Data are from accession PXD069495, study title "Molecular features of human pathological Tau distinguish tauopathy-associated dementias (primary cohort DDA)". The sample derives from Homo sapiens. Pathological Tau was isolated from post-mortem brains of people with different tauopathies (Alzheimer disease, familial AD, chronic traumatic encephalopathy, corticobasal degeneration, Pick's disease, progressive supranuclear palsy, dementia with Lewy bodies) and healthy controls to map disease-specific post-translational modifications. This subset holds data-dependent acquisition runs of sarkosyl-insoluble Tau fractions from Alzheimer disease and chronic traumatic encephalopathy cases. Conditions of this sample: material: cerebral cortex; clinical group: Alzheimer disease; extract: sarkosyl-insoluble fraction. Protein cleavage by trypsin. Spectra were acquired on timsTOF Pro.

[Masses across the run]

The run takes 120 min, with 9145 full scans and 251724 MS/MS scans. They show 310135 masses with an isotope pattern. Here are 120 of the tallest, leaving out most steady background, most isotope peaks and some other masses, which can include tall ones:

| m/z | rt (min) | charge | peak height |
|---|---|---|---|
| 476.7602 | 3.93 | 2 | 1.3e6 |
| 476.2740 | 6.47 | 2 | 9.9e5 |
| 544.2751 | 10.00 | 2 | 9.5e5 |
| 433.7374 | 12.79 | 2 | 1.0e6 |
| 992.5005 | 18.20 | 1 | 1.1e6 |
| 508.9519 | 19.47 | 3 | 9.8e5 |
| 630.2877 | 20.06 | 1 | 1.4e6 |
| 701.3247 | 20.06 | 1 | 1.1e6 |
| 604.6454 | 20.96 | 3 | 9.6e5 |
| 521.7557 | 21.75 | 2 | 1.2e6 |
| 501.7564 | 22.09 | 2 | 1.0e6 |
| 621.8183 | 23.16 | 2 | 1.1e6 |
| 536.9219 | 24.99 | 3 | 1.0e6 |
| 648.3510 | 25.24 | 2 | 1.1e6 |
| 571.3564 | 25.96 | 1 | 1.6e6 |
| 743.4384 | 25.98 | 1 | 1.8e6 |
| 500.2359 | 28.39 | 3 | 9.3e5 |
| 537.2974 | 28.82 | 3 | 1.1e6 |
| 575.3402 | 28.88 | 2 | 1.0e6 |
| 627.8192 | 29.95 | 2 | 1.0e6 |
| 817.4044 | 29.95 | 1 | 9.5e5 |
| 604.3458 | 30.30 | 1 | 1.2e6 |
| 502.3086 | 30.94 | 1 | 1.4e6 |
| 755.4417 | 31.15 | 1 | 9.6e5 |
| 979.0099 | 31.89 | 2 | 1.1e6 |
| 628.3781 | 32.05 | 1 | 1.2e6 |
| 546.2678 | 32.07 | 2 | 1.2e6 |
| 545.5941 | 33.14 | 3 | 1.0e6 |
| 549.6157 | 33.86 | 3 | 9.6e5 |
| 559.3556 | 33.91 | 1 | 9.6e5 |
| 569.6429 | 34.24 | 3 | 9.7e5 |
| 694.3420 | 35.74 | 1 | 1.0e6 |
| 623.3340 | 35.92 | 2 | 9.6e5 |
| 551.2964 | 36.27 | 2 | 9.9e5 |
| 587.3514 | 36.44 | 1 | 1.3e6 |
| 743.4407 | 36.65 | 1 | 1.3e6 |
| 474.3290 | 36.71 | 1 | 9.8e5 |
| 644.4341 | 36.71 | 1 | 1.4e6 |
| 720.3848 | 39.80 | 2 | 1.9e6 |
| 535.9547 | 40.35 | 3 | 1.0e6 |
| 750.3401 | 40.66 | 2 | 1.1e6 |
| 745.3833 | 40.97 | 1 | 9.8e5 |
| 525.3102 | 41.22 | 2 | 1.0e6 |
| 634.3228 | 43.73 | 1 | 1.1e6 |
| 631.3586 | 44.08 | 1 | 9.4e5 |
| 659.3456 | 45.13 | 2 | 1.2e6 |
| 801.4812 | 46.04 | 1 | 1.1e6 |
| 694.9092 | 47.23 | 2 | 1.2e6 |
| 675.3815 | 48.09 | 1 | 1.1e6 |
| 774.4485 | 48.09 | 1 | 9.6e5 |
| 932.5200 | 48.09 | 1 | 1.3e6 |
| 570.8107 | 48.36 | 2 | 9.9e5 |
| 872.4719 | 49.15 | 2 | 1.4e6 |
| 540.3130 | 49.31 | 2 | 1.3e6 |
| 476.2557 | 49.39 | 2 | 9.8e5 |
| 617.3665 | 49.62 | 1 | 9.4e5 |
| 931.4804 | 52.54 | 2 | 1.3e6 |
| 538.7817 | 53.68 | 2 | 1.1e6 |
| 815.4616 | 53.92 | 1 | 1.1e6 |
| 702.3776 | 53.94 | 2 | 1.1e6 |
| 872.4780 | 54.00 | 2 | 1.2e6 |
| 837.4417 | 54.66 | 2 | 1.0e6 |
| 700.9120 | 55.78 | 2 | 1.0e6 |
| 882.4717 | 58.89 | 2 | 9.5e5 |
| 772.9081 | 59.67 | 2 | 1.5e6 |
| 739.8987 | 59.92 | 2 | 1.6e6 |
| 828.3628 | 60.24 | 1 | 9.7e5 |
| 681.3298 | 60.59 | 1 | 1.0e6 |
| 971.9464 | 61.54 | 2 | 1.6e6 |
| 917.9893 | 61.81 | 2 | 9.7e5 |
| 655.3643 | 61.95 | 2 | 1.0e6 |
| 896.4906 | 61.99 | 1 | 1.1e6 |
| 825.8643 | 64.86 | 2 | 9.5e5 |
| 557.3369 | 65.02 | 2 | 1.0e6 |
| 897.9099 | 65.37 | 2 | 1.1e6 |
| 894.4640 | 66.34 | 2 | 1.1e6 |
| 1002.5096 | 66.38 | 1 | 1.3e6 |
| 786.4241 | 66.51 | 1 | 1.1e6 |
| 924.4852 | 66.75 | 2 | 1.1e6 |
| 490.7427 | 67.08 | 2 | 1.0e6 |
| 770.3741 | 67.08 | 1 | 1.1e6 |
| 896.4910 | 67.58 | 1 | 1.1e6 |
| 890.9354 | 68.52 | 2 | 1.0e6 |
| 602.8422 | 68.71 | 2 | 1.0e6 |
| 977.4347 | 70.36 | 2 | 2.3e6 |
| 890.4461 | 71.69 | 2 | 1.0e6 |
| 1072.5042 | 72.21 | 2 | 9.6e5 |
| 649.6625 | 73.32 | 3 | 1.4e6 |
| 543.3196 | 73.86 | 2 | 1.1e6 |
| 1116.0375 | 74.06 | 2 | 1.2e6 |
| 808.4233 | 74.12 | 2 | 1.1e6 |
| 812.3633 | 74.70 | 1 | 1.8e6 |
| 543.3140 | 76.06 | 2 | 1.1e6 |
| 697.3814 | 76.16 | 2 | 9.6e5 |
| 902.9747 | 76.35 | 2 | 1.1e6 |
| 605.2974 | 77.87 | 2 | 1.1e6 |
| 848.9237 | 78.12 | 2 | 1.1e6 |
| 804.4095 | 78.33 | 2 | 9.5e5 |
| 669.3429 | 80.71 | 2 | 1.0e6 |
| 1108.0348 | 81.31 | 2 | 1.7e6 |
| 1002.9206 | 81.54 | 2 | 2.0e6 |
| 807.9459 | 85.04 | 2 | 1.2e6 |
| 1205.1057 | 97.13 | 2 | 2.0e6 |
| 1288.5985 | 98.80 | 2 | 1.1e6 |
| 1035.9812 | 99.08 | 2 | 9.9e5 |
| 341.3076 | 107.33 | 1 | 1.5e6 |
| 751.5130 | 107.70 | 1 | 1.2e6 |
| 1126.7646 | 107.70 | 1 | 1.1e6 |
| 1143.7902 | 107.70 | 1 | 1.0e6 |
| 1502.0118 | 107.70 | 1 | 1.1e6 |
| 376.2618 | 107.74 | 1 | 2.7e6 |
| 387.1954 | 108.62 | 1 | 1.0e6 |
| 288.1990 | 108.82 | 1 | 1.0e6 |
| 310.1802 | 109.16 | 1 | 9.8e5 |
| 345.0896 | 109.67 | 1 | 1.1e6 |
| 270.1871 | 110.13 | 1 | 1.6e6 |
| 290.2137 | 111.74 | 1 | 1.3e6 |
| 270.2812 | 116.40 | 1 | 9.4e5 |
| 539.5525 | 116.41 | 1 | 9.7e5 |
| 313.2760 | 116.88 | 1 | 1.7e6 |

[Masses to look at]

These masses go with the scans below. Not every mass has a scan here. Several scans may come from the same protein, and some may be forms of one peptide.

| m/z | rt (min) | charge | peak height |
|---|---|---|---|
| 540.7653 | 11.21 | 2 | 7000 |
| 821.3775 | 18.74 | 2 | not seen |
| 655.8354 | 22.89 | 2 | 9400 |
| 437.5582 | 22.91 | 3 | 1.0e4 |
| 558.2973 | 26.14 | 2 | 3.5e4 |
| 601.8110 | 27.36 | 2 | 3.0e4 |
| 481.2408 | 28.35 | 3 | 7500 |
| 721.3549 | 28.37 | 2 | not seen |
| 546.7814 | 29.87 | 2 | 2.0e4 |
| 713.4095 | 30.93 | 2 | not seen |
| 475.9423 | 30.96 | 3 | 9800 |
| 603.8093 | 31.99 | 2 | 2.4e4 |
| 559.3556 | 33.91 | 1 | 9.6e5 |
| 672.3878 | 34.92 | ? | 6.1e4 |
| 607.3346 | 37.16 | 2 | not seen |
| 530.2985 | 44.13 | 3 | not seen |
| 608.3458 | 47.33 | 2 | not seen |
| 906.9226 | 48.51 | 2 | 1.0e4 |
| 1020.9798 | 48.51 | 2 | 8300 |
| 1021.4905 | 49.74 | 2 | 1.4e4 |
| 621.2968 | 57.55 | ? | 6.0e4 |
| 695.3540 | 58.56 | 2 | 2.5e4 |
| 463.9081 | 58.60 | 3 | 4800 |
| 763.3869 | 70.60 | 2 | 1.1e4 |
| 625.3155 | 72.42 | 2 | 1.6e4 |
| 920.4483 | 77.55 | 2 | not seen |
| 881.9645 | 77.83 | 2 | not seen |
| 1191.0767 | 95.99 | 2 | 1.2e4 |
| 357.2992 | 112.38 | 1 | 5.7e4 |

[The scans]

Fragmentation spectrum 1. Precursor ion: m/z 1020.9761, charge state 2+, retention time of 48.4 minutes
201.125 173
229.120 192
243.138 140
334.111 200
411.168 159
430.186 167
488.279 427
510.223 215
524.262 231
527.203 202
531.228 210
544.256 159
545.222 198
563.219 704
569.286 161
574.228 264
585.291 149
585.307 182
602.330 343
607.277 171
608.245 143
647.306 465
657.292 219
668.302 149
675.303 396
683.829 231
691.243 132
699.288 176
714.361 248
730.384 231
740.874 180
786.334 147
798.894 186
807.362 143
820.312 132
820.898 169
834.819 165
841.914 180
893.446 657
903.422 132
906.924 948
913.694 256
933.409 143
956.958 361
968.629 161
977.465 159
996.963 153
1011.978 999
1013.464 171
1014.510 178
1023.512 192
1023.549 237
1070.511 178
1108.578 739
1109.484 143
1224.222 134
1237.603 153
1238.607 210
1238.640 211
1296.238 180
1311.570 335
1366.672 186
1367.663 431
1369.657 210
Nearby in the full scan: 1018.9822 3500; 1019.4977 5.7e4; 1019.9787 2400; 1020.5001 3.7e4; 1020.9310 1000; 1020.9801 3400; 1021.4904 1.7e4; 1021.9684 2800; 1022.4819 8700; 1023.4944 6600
Peaks accounted for: 488.279 (y4), 602.330 (y5 +N), 730.384 (y6 +Q), 893.446 (y7 +Y), 1108.578 (y9 +SK), 1237.603 (y10 +E), 1366.672 (y11 +E), 683.829 (y11++), 906.924 (y15++), 229.120 (b2 +EV), 675.303 (b6), 1311.570 (b11), 585.307 (y5-NH3), 657.292 (b6-H2O), 786.334 (b7-H2O), 201.125 (a2), 647.306 (a6), 1011.978 (parent-H2O++), 1238.607 (y10 13C)
Plausible peptides:
  EVMSDLEESKYQNAELR (prob. 99%)

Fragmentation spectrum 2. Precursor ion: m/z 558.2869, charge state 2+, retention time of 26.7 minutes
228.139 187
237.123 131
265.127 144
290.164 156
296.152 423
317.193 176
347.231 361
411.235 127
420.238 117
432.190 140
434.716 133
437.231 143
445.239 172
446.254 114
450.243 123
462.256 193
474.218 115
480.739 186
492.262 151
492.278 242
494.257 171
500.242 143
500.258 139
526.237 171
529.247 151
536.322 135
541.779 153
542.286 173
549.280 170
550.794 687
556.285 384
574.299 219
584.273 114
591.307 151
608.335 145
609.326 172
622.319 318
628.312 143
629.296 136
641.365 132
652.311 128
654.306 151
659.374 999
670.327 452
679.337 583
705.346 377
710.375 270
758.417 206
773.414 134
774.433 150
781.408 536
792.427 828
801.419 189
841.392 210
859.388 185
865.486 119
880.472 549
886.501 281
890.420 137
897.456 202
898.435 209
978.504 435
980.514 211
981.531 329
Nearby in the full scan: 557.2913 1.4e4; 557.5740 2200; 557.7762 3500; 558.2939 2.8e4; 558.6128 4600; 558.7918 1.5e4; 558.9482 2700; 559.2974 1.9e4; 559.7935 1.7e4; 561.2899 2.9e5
Peaks accounted for: 622.319 (y5), 679.337 (y6 +G), 792.427 (y7 +L), 978.504 (y8 +W), 437.231 (b3 +HWL), 494.257 (b4 +G), 591.307 (b5 +P), 296.152 (b5++), 705.346 (b6 +N), 434.716 (b7++ +Y), 549.280 (parent-H2O++), 432.190 (int(GPNY))
Plausible peptides:
  HWLGPNYTK (prob. 99%)

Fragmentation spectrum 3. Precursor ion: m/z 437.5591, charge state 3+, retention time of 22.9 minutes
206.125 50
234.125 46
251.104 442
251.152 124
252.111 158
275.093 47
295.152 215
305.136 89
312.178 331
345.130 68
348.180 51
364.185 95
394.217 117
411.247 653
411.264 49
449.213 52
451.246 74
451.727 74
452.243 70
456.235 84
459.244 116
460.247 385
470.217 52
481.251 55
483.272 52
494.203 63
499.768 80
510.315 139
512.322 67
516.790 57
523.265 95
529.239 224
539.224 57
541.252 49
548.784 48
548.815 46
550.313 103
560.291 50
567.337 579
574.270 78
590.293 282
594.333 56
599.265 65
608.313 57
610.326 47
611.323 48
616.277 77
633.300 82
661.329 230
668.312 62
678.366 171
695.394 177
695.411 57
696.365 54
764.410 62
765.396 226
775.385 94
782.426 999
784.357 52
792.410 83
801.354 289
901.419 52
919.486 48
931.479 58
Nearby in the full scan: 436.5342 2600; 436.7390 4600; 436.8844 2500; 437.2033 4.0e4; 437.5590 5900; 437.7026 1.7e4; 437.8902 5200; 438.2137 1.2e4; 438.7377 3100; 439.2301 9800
Peaks accounted for: 312.178 (y2 +HR), 411.247 (y3 +V), 206.125 (y3++), 510.315 (y4 +V), 567.337 (y5 +G), 695.394 (y6 +Q), 782.426 (y7 +S), 919.486 (y8 +H), 460.247 (y8++), 516.790 (y9++ +L), 529.239 (b4), 616.277 (b5 +S), 801.354 (b7 +QG), 295.152 (y2-NH3), 394.217 (y3-NH3), 550.313 (y5-NH3), 678.366 (y6-NH3), 764.410 (y7-H2O), 765.396 (y7-NH3), 451.246 (y8-H2O++), 251.104 (a2), 364.185 (a3), 251.152 (int(LH))
Plausible peptides:
  DYLHSQGVVHR (prob. 99%)

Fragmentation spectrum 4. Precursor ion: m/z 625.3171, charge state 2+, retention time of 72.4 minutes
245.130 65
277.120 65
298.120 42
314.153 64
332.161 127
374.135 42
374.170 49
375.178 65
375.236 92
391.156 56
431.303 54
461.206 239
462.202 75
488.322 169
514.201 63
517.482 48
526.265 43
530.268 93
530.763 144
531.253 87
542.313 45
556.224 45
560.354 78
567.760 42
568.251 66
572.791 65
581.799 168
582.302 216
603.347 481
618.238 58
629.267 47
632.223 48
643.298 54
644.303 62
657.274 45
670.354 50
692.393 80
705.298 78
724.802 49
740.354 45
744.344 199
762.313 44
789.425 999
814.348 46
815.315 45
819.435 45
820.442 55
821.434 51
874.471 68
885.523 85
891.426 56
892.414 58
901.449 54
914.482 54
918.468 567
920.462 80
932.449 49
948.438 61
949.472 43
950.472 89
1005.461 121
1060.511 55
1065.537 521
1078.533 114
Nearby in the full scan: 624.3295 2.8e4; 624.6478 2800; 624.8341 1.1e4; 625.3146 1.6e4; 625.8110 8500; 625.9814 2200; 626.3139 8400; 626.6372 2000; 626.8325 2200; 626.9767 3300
Peaks accounted for: 375.236 (y3 +VTR), 488.322 (y4 +I), 603.347 (y5 +D), 789.425 (y6 +W), 918.468 (y7 +E), 1065.537 (y8 +F), 581.799 (y9++ +P), 332.161 (b3 +SPF), 461.206 (b4 +E), 762.313 (b6 +WD), 901.449 (y7-NH3), 572.791 (y9-H2O++), 314.153 (b3-H2O), 629.267 (b5-H2O), 245.130 (int(PF)), 277.120 (int(FE)), 374.170 (int(PFE)), 582.302 (y9++ 13C)
Plausible peptides:
  SPFEWDIVTR (prob. 99%)

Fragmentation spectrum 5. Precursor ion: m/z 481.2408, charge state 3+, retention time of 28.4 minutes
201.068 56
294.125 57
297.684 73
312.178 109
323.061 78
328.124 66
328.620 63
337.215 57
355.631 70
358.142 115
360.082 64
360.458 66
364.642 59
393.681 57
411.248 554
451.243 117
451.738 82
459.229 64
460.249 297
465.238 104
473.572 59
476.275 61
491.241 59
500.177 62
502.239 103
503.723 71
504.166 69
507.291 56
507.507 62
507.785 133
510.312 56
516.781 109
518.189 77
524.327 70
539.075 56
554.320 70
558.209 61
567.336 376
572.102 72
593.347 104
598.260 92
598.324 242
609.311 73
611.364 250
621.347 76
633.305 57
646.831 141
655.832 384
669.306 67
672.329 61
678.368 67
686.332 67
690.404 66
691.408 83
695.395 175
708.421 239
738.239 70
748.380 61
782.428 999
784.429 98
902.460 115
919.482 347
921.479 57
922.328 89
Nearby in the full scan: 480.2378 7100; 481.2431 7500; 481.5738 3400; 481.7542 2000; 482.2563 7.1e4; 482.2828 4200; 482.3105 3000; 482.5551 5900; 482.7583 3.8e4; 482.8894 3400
Relative to scan 3, this peptide measures about 131.05 Da heavier. Recurring here: scan 3's y3, y4, y5, y6, y7, y8, y8++ and y9++.
Peaks accounted for: 312.178 (y2 +HR), 411.248 (y3 +V), 510.312 (y4 +V), 567.336 (y5 +G), 695.395 (y6 +Q), 782.428 (y7 +S), 919.482 (y8 +H), 460.249 (y8++), 516.781 (y9++ +L), 598.324 (y10++ +Y), 655.832 (y11++ +D), 678.368 (y6-NH3), 902.460 (y8-NH3), 451.243 (y8-H2O++), 451.738 (y8-NH3++), 507.785 (y9-H2O++), 646.831 (y11-H2O++)
Plausible peptides:
  MDYLHSQGVVHR (prob. 99%)

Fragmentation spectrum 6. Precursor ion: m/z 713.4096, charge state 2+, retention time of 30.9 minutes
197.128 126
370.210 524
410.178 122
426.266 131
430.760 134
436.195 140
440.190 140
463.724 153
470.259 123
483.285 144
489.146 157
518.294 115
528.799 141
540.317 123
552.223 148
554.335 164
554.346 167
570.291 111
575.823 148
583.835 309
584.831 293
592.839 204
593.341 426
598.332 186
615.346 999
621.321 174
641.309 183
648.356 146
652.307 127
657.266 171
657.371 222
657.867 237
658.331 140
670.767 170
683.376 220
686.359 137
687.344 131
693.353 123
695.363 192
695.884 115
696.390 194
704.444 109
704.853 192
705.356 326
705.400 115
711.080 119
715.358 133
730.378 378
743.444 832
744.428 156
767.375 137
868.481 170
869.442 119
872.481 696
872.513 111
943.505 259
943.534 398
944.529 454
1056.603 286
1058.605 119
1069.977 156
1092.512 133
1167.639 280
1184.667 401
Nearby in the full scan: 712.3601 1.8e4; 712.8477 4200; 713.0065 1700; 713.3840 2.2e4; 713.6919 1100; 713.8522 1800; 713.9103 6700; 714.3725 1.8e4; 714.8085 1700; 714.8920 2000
Peaks accounted for: 518.294 (y4), 615.346 (y5 +P), 743.444 (y6 +K), 872.481 (y7 +E), 943.534 (y8 +A), 1056.603 (y9 +L), 528.799 (y9++), 1184.667 (y10 +Q), 592.839 (y10++), 370.210 (b3 +LQQ), 483.285 (b4 +L), 554.335 (b5 +A), 683.376 (b6 +E), 575.823 (b10++), 1167.639 (y10-NH3), 583.835 (y10-H2O++), 648.356 (y11-NH3++), 944.529 (y8 13C)
Plausible peptides:
  LQQLAEKPLETR (prob. 99%)

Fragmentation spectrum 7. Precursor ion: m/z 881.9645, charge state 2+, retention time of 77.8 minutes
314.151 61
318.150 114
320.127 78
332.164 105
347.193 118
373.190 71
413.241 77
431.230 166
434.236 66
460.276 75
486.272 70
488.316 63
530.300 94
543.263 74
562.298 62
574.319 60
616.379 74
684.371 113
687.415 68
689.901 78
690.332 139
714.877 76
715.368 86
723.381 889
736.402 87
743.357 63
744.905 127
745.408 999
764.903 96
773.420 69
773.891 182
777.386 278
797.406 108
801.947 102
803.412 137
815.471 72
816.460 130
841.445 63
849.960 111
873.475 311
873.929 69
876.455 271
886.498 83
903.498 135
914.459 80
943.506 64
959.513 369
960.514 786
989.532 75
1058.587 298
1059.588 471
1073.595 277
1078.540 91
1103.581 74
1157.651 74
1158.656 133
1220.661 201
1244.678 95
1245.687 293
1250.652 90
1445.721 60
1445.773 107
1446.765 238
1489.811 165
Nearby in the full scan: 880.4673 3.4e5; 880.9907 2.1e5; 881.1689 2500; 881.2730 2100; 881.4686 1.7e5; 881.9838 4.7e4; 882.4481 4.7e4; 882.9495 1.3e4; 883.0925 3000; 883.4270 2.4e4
Peaks accounted for: 488.316 (y4), 616.379 (y5 +Q), 687.415 (y6 +A), 816.460 (y7 +E), 873.475 (y8 +G), 960.514 (y9 +S), 1073.595 (y10 +L), 1220.661 (y11 +F), 1445.773 (y13 +PQ), 723.381 (y13++), 318.150 (b3 +LGM[+15.9949]), 543.263 (b5 +PQ), 690.332 (b6 +F), 803.412 (b7 +L), 714.877 (y13-NH3++), 849.960 (parent-CH4SO++), 373.190 (int(PQF)), 486.272 (int(PQFL))
Plausible peptides:
  LGM[+15.9949]PQFLSGEAQSLLR (prob. 99%)
Likely also present: SMTPAQADLEFLENAK, 2+, precursor 882.93. Ions: 320.127 (b3), 574.319 (y5), 1078.540 (y9), 1445.721 (y13)

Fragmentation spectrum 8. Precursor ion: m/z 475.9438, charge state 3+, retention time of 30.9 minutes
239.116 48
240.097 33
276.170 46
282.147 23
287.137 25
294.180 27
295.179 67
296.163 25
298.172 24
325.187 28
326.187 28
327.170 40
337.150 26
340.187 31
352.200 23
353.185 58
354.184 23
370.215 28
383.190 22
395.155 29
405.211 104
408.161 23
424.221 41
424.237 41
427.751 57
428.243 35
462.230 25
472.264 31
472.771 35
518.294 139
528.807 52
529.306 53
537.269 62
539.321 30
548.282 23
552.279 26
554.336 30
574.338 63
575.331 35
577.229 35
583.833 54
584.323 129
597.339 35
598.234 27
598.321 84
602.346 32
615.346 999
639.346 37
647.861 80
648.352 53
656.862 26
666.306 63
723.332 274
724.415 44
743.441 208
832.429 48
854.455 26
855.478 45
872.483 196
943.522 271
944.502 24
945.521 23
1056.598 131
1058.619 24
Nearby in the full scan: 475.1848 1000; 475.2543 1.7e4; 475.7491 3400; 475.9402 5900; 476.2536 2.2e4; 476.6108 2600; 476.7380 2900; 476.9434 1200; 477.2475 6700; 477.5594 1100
The same neutral mass as scan 6, in a different charge state and at about the same time. Shared peaks include scan 6's b5, y4, y5, y6, y7, y8, y9 and y9++.
Peaks accounted for: 276.170 (y2 +TR), 405.211 (y3 +E), 518.294 (y4 +L), 615.346 (y5 +P), 743.441 (y6 +K), 872.483 (y7 +E), 943.522 (y8 +A), 472.264 (y8++), 1056.598 (y9 +L), 528.807 (y9++), 656.862 (y11++ +QQ), 370.215 (b3 +LQQ), 554.336 (b5 +LA), 597.339 (y5-H2O), 598.321 (y5-NH3), 583.833 (y10-H2O++), 584.323 (y10-NH3++), 647.861 (y11-H2O++), 648.352 (y11-NH3++), 352.200 (b3-H2O), 353.185 (b3-NH3), 340.187 (int(PLE)), 529.306 (y9++ 13C)
Plausible peptides:
  LQQLAEKPLETR (prob. 99%)

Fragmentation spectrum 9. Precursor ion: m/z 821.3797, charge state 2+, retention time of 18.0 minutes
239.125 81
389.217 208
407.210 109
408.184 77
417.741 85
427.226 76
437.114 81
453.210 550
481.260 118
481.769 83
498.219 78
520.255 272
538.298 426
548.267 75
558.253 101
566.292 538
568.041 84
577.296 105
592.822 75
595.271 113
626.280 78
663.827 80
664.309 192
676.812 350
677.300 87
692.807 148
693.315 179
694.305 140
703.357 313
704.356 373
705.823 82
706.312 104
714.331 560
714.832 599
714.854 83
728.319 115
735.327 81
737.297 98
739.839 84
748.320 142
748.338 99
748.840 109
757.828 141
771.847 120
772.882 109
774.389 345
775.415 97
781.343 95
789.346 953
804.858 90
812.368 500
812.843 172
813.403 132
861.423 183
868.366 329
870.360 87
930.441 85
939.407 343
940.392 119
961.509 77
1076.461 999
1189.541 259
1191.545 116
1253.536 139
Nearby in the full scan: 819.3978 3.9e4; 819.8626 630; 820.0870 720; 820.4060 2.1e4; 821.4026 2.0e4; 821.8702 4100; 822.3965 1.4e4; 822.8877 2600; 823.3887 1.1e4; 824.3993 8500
Peaks accounted for: 389.217 (y3 +NQK), 520.255 (y4 +M), 694.305 (y5 +C[+71.0371]), 781.343 (y6 +S), 868.366 (y7 +S), 939.407 (y8 +A), 1076.461 (y9 +H), 1189.541 (y10 +I), 595.271 (y10++), 714.331 (y12++ +TH), 771.847 (y13++ +D), 453.210 (b4), 566.292 (b5 +I), 703.357 (b6 +H), 774.389 (b7 +A), 861.423 (b8 +S), 1253.536 (b11 +SC[+71.0371]M), 748.320 (b13++ +NQ), 705.823 (y12-NH3++), 930.441 (b9-H2O), 538.298 (a5), 812.368 (parent-H2O++), 714.832 (y12++ 13C)
Plausible peptides:
  VDTHIHASSC[+71.0371]MNQK (prob. 99%)

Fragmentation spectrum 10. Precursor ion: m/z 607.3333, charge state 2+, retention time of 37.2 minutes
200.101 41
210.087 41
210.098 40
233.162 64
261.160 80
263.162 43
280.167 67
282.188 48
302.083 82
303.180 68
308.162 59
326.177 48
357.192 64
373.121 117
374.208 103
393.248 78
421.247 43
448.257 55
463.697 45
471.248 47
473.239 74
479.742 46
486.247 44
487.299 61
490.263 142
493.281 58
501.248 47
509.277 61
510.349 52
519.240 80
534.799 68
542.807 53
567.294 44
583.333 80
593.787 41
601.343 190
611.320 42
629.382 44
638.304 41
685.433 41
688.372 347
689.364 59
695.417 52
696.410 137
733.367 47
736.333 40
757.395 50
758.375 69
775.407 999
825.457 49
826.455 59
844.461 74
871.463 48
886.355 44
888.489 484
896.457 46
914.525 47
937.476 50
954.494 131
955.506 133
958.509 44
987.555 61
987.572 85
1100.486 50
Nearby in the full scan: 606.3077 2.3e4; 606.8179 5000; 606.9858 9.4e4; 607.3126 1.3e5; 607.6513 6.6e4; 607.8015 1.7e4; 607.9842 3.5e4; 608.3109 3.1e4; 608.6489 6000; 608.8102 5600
Peaks accounted for: 303.180 (y2 +QR), 374.208 (y3 +A), 487.299 (y4 +L), 601.343 (y5 +N), 688.372 (y6 +S), 775.407 (y7 +S), 888.489 (y8 +L), 987.555 (y9 +V), 542.807 (y10++ +P), 326.177 (b3 +EPV), 357.192 (y3-NH3), 757.395 (y7-H2O), 758.375 (y7-NH3), 871.463 (y8-NH3), 308.162 (b3-H2O), 421.247 (b4-H2O), 200.101 (int(AQ))
Plausible peptides:
  EPVLSSNLAQR (prob. 99%)

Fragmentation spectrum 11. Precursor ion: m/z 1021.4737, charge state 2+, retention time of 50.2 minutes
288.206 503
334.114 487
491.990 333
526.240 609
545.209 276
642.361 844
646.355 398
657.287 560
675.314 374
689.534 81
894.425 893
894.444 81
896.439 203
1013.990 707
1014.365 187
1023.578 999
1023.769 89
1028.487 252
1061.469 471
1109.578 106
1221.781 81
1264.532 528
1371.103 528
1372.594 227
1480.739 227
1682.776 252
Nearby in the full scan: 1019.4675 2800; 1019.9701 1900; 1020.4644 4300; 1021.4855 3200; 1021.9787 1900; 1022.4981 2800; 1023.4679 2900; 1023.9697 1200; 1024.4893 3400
Peaks accounted for: 288.206 (y2 +LR), 894.425 (y7), 1109.578 (y9 +SK), 1480.739 (y12 +LEE), 1682.776 (y14 +SD), 675.314 (b6), 657.287 (b6-H2O)
Plausible peptides:
  EVMSDLEESKYQN[+0.9840]AELR (prob. 35%)
  EVMSDLEESKYQ[+0.9840]NAELR (prob. 20%)

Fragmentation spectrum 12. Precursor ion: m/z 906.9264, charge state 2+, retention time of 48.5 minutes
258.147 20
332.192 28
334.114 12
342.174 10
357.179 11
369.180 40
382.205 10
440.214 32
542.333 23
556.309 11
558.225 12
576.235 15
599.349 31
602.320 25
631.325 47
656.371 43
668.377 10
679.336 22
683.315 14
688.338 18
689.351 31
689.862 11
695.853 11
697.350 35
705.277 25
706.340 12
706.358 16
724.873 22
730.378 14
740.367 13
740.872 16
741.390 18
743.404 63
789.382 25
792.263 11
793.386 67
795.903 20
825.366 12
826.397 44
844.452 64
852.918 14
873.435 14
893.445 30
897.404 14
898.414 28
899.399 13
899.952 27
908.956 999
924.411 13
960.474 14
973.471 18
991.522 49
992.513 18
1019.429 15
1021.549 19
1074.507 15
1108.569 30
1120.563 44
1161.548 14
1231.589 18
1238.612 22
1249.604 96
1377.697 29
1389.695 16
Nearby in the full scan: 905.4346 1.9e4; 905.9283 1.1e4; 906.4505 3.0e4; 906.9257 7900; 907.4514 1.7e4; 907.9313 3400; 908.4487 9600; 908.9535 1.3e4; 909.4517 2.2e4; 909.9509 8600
Relative to scan 1, this peptide measures about 228.10 Da lighter. Recurring here: scan 1's y5, y6, y7 and y9.
Peaks accounted for: 602.320 (y5), 730.378 (y6 +Q), 893.445 (y7 +Y), 1021.549 (y8 +K), 1108.569 (y9 +S), 740.367 (y12++ +LEE), 576.235 (b5), 705.277 (b6 +E), 789.382 (y13-NH3++), 558.225 (b5-H2O), 898.414 (parent-NH3++), 740.872 (y12++ 13C)
Plausible peptides:
  MSDLEESKYQNAELR (prob. 90%)

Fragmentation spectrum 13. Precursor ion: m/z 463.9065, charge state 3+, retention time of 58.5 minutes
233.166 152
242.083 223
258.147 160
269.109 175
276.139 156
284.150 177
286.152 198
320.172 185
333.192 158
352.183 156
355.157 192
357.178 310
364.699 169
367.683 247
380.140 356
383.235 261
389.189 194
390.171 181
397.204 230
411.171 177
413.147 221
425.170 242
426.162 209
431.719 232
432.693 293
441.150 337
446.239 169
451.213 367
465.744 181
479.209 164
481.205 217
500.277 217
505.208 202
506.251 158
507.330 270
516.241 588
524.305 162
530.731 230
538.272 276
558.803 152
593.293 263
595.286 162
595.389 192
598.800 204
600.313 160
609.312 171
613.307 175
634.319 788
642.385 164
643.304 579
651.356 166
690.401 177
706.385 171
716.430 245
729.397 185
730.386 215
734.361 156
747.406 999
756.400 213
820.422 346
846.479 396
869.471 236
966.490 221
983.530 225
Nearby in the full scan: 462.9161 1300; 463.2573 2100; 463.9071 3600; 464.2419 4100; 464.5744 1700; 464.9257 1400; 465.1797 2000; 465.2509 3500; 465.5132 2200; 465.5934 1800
Peaks accounted for: 634.319 (y5), 747.406 (y6 +L), 846.479 (y7 +V), 276.139 (b2 +FQ), 643.304 (b5 +MHV), 756.400 (b6 +L), 869.471 (b7 +L), 983.530 (b8 +N), 389.189 (y3-H2O), 390.171 (y3-NH3), 729.397 (y6-H2O), 730.386 (y6-NH3), 966.490 (b8-NH3), 613.307 (b10-H2O++), 357.178 (int(LNE))
Plausible peptides:
  FQMHVLLNEMK (prob. 99%)

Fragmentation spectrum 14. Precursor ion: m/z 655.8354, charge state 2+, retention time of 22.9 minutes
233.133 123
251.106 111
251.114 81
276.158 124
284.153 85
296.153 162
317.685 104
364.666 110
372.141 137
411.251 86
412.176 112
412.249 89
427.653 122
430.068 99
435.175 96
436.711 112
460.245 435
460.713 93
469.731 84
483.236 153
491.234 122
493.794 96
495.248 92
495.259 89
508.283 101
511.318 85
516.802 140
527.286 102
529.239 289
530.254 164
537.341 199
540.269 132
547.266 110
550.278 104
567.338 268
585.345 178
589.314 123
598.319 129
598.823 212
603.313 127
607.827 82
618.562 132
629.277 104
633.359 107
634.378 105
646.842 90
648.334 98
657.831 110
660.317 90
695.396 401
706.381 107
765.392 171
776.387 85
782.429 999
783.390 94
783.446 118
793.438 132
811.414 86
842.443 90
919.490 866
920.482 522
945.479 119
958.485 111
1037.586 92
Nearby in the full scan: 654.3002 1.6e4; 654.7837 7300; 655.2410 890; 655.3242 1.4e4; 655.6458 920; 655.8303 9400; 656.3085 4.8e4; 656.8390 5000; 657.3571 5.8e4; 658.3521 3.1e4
Same neutral mass as scan 3, at another charge and at about the same time. Recurring here: that scan's b4, y3, y5, y6, y7, y8 and y8++.
Peaks accounted for: 411.251 (y3 +VHR), 567.338 (y5 +GV), 695.396 (y6 +Q), 782.429 (y7 +S), 919.490 (y8 +H), 460.245 (y8++), 598.319 (y10++ +YL), 529.239 (b4), 765.392 (y7-NH3), 508.283 (y9-NH3++), 589.314 (y10-H2O++), 251.106 (a2)
Plausible peptides:
  DYLHSQGVVHR (prob. 99%)

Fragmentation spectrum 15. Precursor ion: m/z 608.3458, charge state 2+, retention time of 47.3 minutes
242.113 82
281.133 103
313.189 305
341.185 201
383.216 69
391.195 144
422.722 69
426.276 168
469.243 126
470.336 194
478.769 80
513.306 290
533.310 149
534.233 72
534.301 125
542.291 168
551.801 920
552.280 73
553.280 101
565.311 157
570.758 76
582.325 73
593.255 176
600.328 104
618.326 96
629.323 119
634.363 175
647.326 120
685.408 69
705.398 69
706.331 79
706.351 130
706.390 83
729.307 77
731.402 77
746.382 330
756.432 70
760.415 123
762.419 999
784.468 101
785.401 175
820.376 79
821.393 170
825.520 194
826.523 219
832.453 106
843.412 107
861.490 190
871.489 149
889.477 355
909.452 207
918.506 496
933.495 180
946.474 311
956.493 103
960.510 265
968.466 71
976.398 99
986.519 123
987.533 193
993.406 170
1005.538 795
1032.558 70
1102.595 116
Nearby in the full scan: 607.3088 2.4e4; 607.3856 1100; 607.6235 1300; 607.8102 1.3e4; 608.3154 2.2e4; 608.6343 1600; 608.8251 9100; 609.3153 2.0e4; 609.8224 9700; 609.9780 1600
Peaks accounted for: 533.310 (y4), 634.363 (y5 +T), 705.398 (y6 +A), 762.419 (y7 +G), 861.490 (y8 +V), 918.506 (y9 +G), 1005.538 (y10 +S), 1102.595 (y11 +P), 551.801 (y11++), 582.325 (b7), 956.493 (b10 +TC[+71.0371]V), 987.533 (y10-H2O), 242.113 (int(PSG)), 341.185 (int(PSGV)), 469.243 (int(PSGVGA))
Plausible peptides:
  LPSGVGATC[+71.0371]VLK (prob. 99%)

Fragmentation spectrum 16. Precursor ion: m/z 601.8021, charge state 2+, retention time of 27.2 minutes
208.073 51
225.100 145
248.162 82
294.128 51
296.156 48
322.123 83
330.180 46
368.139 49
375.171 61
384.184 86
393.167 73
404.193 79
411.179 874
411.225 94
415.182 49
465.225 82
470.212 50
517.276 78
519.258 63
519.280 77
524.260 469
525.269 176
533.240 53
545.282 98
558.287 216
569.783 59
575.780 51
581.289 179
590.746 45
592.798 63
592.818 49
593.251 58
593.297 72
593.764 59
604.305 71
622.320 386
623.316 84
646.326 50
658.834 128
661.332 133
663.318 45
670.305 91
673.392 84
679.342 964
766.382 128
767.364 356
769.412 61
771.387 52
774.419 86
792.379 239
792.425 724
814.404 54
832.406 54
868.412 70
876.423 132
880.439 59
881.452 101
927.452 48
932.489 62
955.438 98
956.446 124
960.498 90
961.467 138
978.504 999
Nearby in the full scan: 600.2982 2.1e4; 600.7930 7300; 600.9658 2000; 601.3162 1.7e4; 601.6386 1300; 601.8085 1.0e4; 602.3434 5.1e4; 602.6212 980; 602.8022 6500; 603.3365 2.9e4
Relative to scan 2, the neutral mass is about 87.03 Da heavier. Recurring here: that scan's y5, y6, y7 and y8. Shifted by that mass: that scan's b3 to 524.260 (b4 here), b4 to 581.289 (b5 here), b6 to 792.379 (b7 here).
Peaks accounted for: 248.162 (y2 +TK), 411.225 (y3 +Y), 525.269 (y4 +N), 622.320 (y5 +P), 679.342 (y6 +G), 792.425 (y7 +L), 978.504 (y8 +W), 558.287 (y9++ +H), 225.100 (b2 +SH), 411.179 (b3 +W), 524.260 (b4 +L), 581.289 (b5 +G), 792.379 (b7 +PN), 955.438 (b8 +Y), 604.305 (y5-H2O), 661.332 (y6-H2O), 774.419 (y7-H2O), 960.498 (y8-H2O), 961.467 (y8-NH3), 393.167 (b3-H2O), 927.452 (a8), 592.798 (parent-H2O++), 593.297 (parent-NH3++)
Plausible peptides:
  SHWLGPNYTK (prob. 99%)

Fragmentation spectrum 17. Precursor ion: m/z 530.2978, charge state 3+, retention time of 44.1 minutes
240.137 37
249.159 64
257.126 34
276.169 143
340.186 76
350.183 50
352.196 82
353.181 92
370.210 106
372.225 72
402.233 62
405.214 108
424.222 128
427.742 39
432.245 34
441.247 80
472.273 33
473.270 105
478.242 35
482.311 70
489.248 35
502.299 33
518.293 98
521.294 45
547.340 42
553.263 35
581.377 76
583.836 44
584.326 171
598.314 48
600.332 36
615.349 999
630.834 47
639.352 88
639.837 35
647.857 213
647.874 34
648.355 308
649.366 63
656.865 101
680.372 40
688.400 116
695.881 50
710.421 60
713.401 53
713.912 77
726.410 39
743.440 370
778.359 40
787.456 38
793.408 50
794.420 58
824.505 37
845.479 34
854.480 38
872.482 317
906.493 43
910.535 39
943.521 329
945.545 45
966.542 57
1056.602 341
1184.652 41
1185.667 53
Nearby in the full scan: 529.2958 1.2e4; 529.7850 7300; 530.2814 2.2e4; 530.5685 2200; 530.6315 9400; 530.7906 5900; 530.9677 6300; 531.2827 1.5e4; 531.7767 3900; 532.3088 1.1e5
Compared with scan 8, the neutral mass is about 163.06 Da heavier. Shared peaks include scan 8's y2, y4, y5, y6, y7, y8, y9 and y11++.
Peaks accounted for: 276.169 (y2 +TR), 518.293 (y4 +LE), 615.349 (y5 +P), 743.440 (y6 +K), 372.225 (y6++), 872.482 (y7 +E), 943.521 (y8 +A), 1056.602 (y9 +L), 656.865 (y11++ +QQ), 713.401 (y12++ +L), 405.214 (b3 +YLQ), 1184.652 (b10), 598.314 (y5-NH3), 726.410 (y6-NH3), 854.480 (y7-H2O), 427.742 (y7-H2O++), 647.857 (y11-H2O++), 583.836 (b10-H2O++), 584.326 (b10-NH3++), 648.355 (b11-H2O++), 249.159 (a2), 257.126 (int(QQ)), 340.186 (int(PLE)), 370.210 (int(LQQ)), 441.247 (int(QQLA))
Plausible peptides:
  YLQQLAEKPLETR (prob. 99%)

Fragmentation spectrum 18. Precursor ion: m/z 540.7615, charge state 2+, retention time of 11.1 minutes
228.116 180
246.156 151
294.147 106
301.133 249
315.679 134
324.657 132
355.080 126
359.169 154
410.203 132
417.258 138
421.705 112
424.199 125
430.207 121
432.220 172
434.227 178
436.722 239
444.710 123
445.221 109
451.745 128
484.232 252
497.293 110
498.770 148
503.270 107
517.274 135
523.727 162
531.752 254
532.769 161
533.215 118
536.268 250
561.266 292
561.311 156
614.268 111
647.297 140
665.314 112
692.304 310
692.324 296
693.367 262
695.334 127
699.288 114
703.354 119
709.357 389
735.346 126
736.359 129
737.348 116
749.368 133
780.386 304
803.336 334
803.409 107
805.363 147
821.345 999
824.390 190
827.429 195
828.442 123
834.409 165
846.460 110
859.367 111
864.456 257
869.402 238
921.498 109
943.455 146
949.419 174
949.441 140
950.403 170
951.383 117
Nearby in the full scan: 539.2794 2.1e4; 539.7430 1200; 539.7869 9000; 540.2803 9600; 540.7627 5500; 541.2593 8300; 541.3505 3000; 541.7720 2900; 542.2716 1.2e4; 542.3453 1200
Peaks accounted for: 434.227 (y4), 709.357 (y6 +FQ), 780.386 (y7 +A), 943.455 (y8 +Y), 301.133 (b2 +HY), 647.297 (b5 +AFQ), 692.324 (y6-NH3), 859.367 (b7-H2O), 531.752 (parent-H2O++)
Plausible peptides:
  HYAFQTEGK (prob. 95%)

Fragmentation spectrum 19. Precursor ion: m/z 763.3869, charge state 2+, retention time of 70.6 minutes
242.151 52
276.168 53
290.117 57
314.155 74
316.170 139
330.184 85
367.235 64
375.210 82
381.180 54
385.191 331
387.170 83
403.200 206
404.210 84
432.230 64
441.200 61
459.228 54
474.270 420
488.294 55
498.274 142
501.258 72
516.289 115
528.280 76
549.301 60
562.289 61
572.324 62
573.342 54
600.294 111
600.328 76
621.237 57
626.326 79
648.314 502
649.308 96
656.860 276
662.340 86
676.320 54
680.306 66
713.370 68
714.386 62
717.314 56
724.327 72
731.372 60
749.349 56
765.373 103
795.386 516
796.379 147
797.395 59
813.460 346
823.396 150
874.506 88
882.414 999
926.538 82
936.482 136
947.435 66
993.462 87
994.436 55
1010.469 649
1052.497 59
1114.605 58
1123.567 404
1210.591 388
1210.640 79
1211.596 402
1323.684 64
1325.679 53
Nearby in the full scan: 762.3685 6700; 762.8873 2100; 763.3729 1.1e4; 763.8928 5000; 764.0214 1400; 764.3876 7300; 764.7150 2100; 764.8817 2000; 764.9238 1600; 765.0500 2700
Peaks accounted for: 276.168 (y2 +TR), 474.270 (y4 +PT), 648.314 (y5 +C[+71.0371]), 795.386 (y6 +F), 882.414 (y7 +S), 1010.469 (y8 +Q), 1123.567 (y9 +L), 562.289 (y9++), 1210.591 (y10 +S), 1323.684 (y11 +L), 662.340 (y11++), 316.170 (b3 +MAL), 403.200 (b4 +S), 516.289 (b5 +L), 731.372 (b7 +QS), 1052.497 (b9 +FC[+71.0371]), 993.462 (y8-NH3), 385.191 (b4-H2O), 498.274 (b5-H2O), 626.326 (b6-H2O), 713.370 (b7-H2O), 375.210 (a4), 488.294 (a5), 242.151 (int(LQ)), 1211.596 (y10 13C)
Plausible peptides:
  MALSLQSFC[+71.0371]PTTR (prob. 99%)

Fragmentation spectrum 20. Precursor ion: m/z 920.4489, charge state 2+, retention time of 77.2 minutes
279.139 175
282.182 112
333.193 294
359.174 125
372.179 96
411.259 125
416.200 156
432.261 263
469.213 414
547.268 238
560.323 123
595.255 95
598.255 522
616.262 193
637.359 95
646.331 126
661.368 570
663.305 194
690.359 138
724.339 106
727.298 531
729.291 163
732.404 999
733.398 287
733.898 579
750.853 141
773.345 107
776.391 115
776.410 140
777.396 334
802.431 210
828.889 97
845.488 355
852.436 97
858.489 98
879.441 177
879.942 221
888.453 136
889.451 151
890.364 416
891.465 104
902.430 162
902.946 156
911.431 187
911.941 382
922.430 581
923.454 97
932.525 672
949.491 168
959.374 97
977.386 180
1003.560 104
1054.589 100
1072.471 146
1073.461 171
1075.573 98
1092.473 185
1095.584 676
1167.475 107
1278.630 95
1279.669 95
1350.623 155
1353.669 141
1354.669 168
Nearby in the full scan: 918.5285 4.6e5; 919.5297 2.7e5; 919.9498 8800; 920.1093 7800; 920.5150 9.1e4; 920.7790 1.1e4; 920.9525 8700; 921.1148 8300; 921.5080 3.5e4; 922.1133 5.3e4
Peaks accounted for: 333.193 (y2 +WK), 432.261 (y3 +V), 560.323 (y4 +Q), 661.368 (y5 +T), 732.404 (y6 +A), 845.488 (y7 +I), 932.525 (y8 +S), 1095.584 (y9 +Y), 1353.669 (y11 +EE), 750.853 (y12++ +M[+15.9949]), 616.262 (b5), 469.213 (b4-H2O), 598.255 (b5-H2O), 727.298 (b6-H2O), 890.364 (b7-H2O), 977.386 (b8-H2O), 888.453 (parent-CH4SO++), 911.941 (parent-NH3++), 1354.669 (y11 13C)
Plausible peptides:
  EPLM[+15.9949]EEYSIATQVWK (prob. 99%)

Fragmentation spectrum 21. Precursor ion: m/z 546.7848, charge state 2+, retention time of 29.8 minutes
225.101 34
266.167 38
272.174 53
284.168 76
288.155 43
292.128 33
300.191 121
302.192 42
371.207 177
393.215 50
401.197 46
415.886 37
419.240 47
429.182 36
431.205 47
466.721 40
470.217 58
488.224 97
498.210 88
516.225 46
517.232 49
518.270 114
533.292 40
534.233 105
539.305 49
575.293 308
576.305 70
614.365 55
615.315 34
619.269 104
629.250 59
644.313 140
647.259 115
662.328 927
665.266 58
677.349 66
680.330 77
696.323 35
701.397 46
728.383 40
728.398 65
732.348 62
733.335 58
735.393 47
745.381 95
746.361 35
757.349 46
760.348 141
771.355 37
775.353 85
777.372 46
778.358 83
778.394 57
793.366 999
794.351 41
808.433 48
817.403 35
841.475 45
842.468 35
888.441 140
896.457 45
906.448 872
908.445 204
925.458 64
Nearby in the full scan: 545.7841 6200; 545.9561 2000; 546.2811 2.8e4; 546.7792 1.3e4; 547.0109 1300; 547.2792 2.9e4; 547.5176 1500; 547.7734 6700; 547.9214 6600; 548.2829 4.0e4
Peaks accounted for: 284.168 (y2 +HK), 371.207 (y3 +S), 288.155 (y5++ +GF), 662.328 (y6 +S), 793.366 (y7 +M), 906.448 (y8 +L), 300.191 (b3 +SVL), 518.270 (b5 +MS), 575.293 (b6 +G), 644.313 (y6-H2O), 775.353 (y7-H2O), 888.441 (y8-H2O), 225.101 (int(SH)), 292.128 (int(SGF))
Plausible peptides:
  SVLMSGFSHK (prob. 99%)

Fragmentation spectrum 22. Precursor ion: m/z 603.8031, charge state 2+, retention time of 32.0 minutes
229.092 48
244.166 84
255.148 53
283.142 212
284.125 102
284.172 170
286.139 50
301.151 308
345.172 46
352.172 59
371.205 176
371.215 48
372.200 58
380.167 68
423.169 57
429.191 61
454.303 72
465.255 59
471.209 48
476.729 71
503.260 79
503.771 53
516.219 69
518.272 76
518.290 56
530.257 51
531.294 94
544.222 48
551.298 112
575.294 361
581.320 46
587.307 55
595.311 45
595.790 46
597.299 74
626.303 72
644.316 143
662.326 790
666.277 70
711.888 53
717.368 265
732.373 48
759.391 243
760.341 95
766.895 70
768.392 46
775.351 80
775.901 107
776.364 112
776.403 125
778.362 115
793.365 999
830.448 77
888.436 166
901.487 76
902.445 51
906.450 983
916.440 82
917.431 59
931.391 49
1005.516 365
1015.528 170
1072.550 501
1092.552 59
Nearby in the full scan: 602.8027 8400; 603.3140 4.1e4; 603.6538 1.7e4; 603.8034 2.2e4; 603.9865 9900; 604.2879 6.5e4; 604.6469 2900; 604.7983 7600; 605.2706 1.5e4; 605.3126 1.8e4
Against scan 21, this peptide measures about 114.04 Da heavier. The peaks in common include that scan's y2, y3, y6, y7 and y8.
Peaks accounted for: 284.172 (y2 +HK), 371.205 (y3 +S), 518.272 (y4 +F), 575.294 (y5 +G), 662.326 (y6 +S), 793.365 (y7 +M), 906.450 (y8 +L), 1005.516 (y9 +V), 503.260 (y9++), 1092.552 (y10 +S), 301.151 (b3 +NSV), 644.316 (y6-H2O), 775.351 (y7-H2O), 888.436 (y8-H2O), 283.142 (b3-H2O), 284.125 (b3-NH3), 423.169 (int(MSGF)), 429.191 (int(GFSH))
Plausible peptides:
  NSVLMSGFSHK (prob. 99%)

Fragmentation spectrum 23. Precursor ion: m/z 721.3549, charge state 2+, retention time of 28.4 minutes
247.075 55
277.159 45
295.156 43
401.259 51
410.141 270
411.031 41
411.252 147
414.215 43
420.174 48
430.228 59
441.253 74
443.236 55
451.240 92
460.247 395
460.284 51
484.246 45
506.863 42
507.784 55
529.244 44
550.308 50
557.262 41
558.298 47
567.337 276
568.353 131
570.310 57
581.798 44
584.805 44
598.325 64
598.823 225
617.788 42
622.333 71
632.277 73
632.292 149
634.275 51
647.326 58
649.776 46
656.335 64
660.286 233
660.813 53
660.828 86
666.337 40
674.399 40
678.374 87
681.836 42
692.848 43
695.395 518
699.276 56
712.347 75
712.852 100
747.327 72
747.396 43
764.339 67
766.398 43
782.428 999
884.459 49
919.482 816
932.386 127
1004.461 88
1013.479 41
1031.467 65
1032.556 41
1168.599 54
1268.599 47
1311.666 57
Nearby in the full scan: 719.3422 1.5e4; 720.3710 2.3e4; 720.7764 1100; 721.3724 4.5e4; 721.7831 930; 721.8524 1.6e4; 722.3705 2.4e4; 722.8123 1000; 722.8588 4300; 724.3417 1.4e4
Same neutral mass as scan 5, in a different charge state and at about the same time. Shared peaks include that scan's y3, y5, y6, y7, y8, y8++ and y10++.
Peaks accounted for: 411.252 (y3 +VHR), 567.337 (y5 +GV), 695.395 (y6 +Q), 782.428 (y7 +S), 919.482 (y8 +H), 460.247 (y8++), 1032.556 (y9 +L), 598.325 (y10++ +Y), 247.075 (b2 +MD), 410.141 (b3 +Y), 660.286 (b5 +LH), 747.327 (b6 +S), 932.386 (b8 +QG), 1031.467 (b9 +V), 295.156 (y2-NH3), 550.308 (y5-NH3), 678.374 (y6-NH3), 451.240 (y8-H2O++), 507.784 (y9-H2O++), 647.326 (y11-NH3++), 557.262 (b10-NH3++), 632.292 (a5), 712.347 (parent-H2O++), 712.852 (parent-NH3++), 414.215 (int(YLH)), 529.244 (int(DYLH))
Plausible peptides:
  MDYLHSQGVVHR (prob. 99%)

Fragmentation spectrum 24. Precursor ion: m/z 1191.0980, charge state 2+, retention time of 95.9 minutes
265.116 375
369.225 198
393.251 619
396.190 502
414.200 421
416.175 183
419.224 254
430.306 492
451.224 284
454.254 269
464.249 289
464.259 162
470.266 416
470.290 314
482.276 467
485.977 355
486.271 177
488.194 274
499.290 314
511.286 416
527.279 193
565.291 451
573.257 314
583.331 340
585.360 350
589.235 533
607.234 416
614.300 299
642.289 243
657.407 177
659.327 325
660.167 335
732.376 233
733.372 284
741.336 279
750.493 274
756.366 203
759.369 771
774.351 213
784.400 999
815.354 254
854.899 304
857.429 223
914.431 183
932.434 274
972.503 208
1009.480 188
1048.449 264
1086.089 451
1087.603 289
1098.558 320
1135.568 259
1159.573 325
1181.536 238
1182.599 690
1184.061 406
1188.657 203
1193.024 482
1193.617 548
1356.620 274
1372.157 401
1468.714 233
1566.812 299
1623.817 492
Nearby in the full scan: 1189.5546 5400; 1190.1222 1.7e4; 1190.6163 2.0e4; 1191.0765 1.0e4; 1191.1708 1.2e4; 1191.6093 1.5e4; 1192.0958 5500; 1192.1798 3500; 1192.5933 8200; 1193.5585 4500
Peaks accounted for: 585.360 (y5), 1087.603 (y10), 1188.657 (y11 +T), 414.200 (b5), 527.279 (b6 +L), 759.369 (b8 +MT), 470.290 (y4-H2O), 396.190 (b5-H2O), 499.290 (a6), 1182.599 (parent-NH3++)
Plausible peptides:
  AGN[+0.9840]GLLMTPC[+71.0371]YTANFVAPEVLK (prob. 75%)

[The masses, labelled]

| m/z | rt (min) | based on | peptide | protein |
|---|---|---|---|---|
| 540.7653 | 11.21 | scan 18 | HYAFQTEGK | RPS6KA2 (or a close relative) |
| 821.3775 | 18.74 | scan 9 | VDTHIHASSC[+71.0371]MNQK | AMPD2 |
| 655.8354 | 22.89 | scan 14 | DYLHSQGVVHR | RPS6KA2 |
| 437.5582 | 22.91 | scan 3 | DYLHSQGVVHR | RPS6KA2 |
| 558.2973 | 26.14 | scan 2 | HWLGPNYTK | AMPD2 |
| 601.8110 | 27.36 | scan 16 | SHWLGPNYTK | AMPD2 |
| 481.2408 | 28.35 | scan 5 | MDYLHSQGVVHR | RPS6KA2 |
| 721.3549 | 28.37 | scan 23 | MDYLHSQGVVHR | RPS6KA2 |
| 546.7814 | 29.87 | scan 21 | SVLMSGFSHK | AMPD2 |
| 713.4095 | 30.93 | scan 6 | LQQLAEKPLETR | AMPD2 |
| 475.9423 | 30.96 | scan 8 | LQQLAEKPLETR | AMPD2 |
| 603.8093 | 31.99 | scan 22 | NSVLMSGFSHK | AMPD2 |
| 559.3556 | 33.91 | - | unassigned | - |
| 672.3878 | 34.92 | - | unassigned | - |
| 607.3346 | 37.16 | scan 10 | EPVLSSNLAQR | RPS6KA2 |
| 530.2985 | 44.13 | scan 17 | YLQQLAEKPLETR | AMPD2 |
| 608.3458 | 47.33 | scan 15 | LPSGVGATC[+71.0371]VLK | ABCA2 |
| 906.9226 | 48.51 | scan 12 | MSDLEESKYQNAELR | AMPD2 |
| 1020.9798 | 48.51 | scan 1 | EVMSDLEESKYQNAELR | AMPD2 |
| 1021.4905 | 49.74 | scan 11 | EVMSDLEESKYQN[+0.9840]AELR (only a guess) | AMPD2, if the peptide is right |
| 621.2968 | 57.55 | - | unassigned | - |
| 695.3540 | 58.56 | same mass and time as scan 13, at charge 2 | FQMHVLLNEMK | AMPD2 |
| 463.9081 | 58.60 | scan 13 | FQMHVLLNEMK | AMPD2 |
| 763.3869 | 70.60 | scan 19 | MALSLQSFC[+71.0371]PTTR | AMPD2 |
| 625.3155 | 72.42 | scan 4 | SPFEWDIVTR | ABCA2 |
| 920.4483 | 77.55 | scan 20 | EPLM[+15.9949]EEYSIATQVWK | AMPD2 |
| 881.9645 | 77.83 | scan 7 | LGM[+15.9949]PQFLSGEAQSLLR | RPS6KA2 |
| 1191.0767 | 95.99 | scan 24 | AGN[+0.9840]GLLMTPC[+71.0371]YTANFVAPEVLK (uncertain) | RPS6KA2, if the peptide is right |
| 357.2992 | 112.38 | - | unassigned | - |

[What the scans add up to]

- Scans 1, 2, 6, 8, 9, 12, 13, 16, 17, 19, 20, 21 and 22: 12 peptides of AMP deaminase 2 (AMPD2, Q01433). These scans cover residues 201-213, 215-227, 332-342, 361-374, 470-486, 720-734, 746-756 and 759-768 of its 825 residues. Scan 11 may belong here too.
- Scans 3, 5, 7, 10, 14, 18 and 23: 5 peptides of Ribosomal protein S6 kinase alpha-2 (RPS6KA2, Q15349). These scans cover residues 125-133, 276-291, 520-531 and 712-722 of its 733 residues. 1 of the peptides could also come from a close relative. Scan 24 may belong here too.
- Scans 4 and 15: 2 peptides of ATP-binding cassette sub-family A member 2 (ABCA2, Q9BZC7). These scans cover residues 1534-1545 and 1981-1990 of its 2435 residues.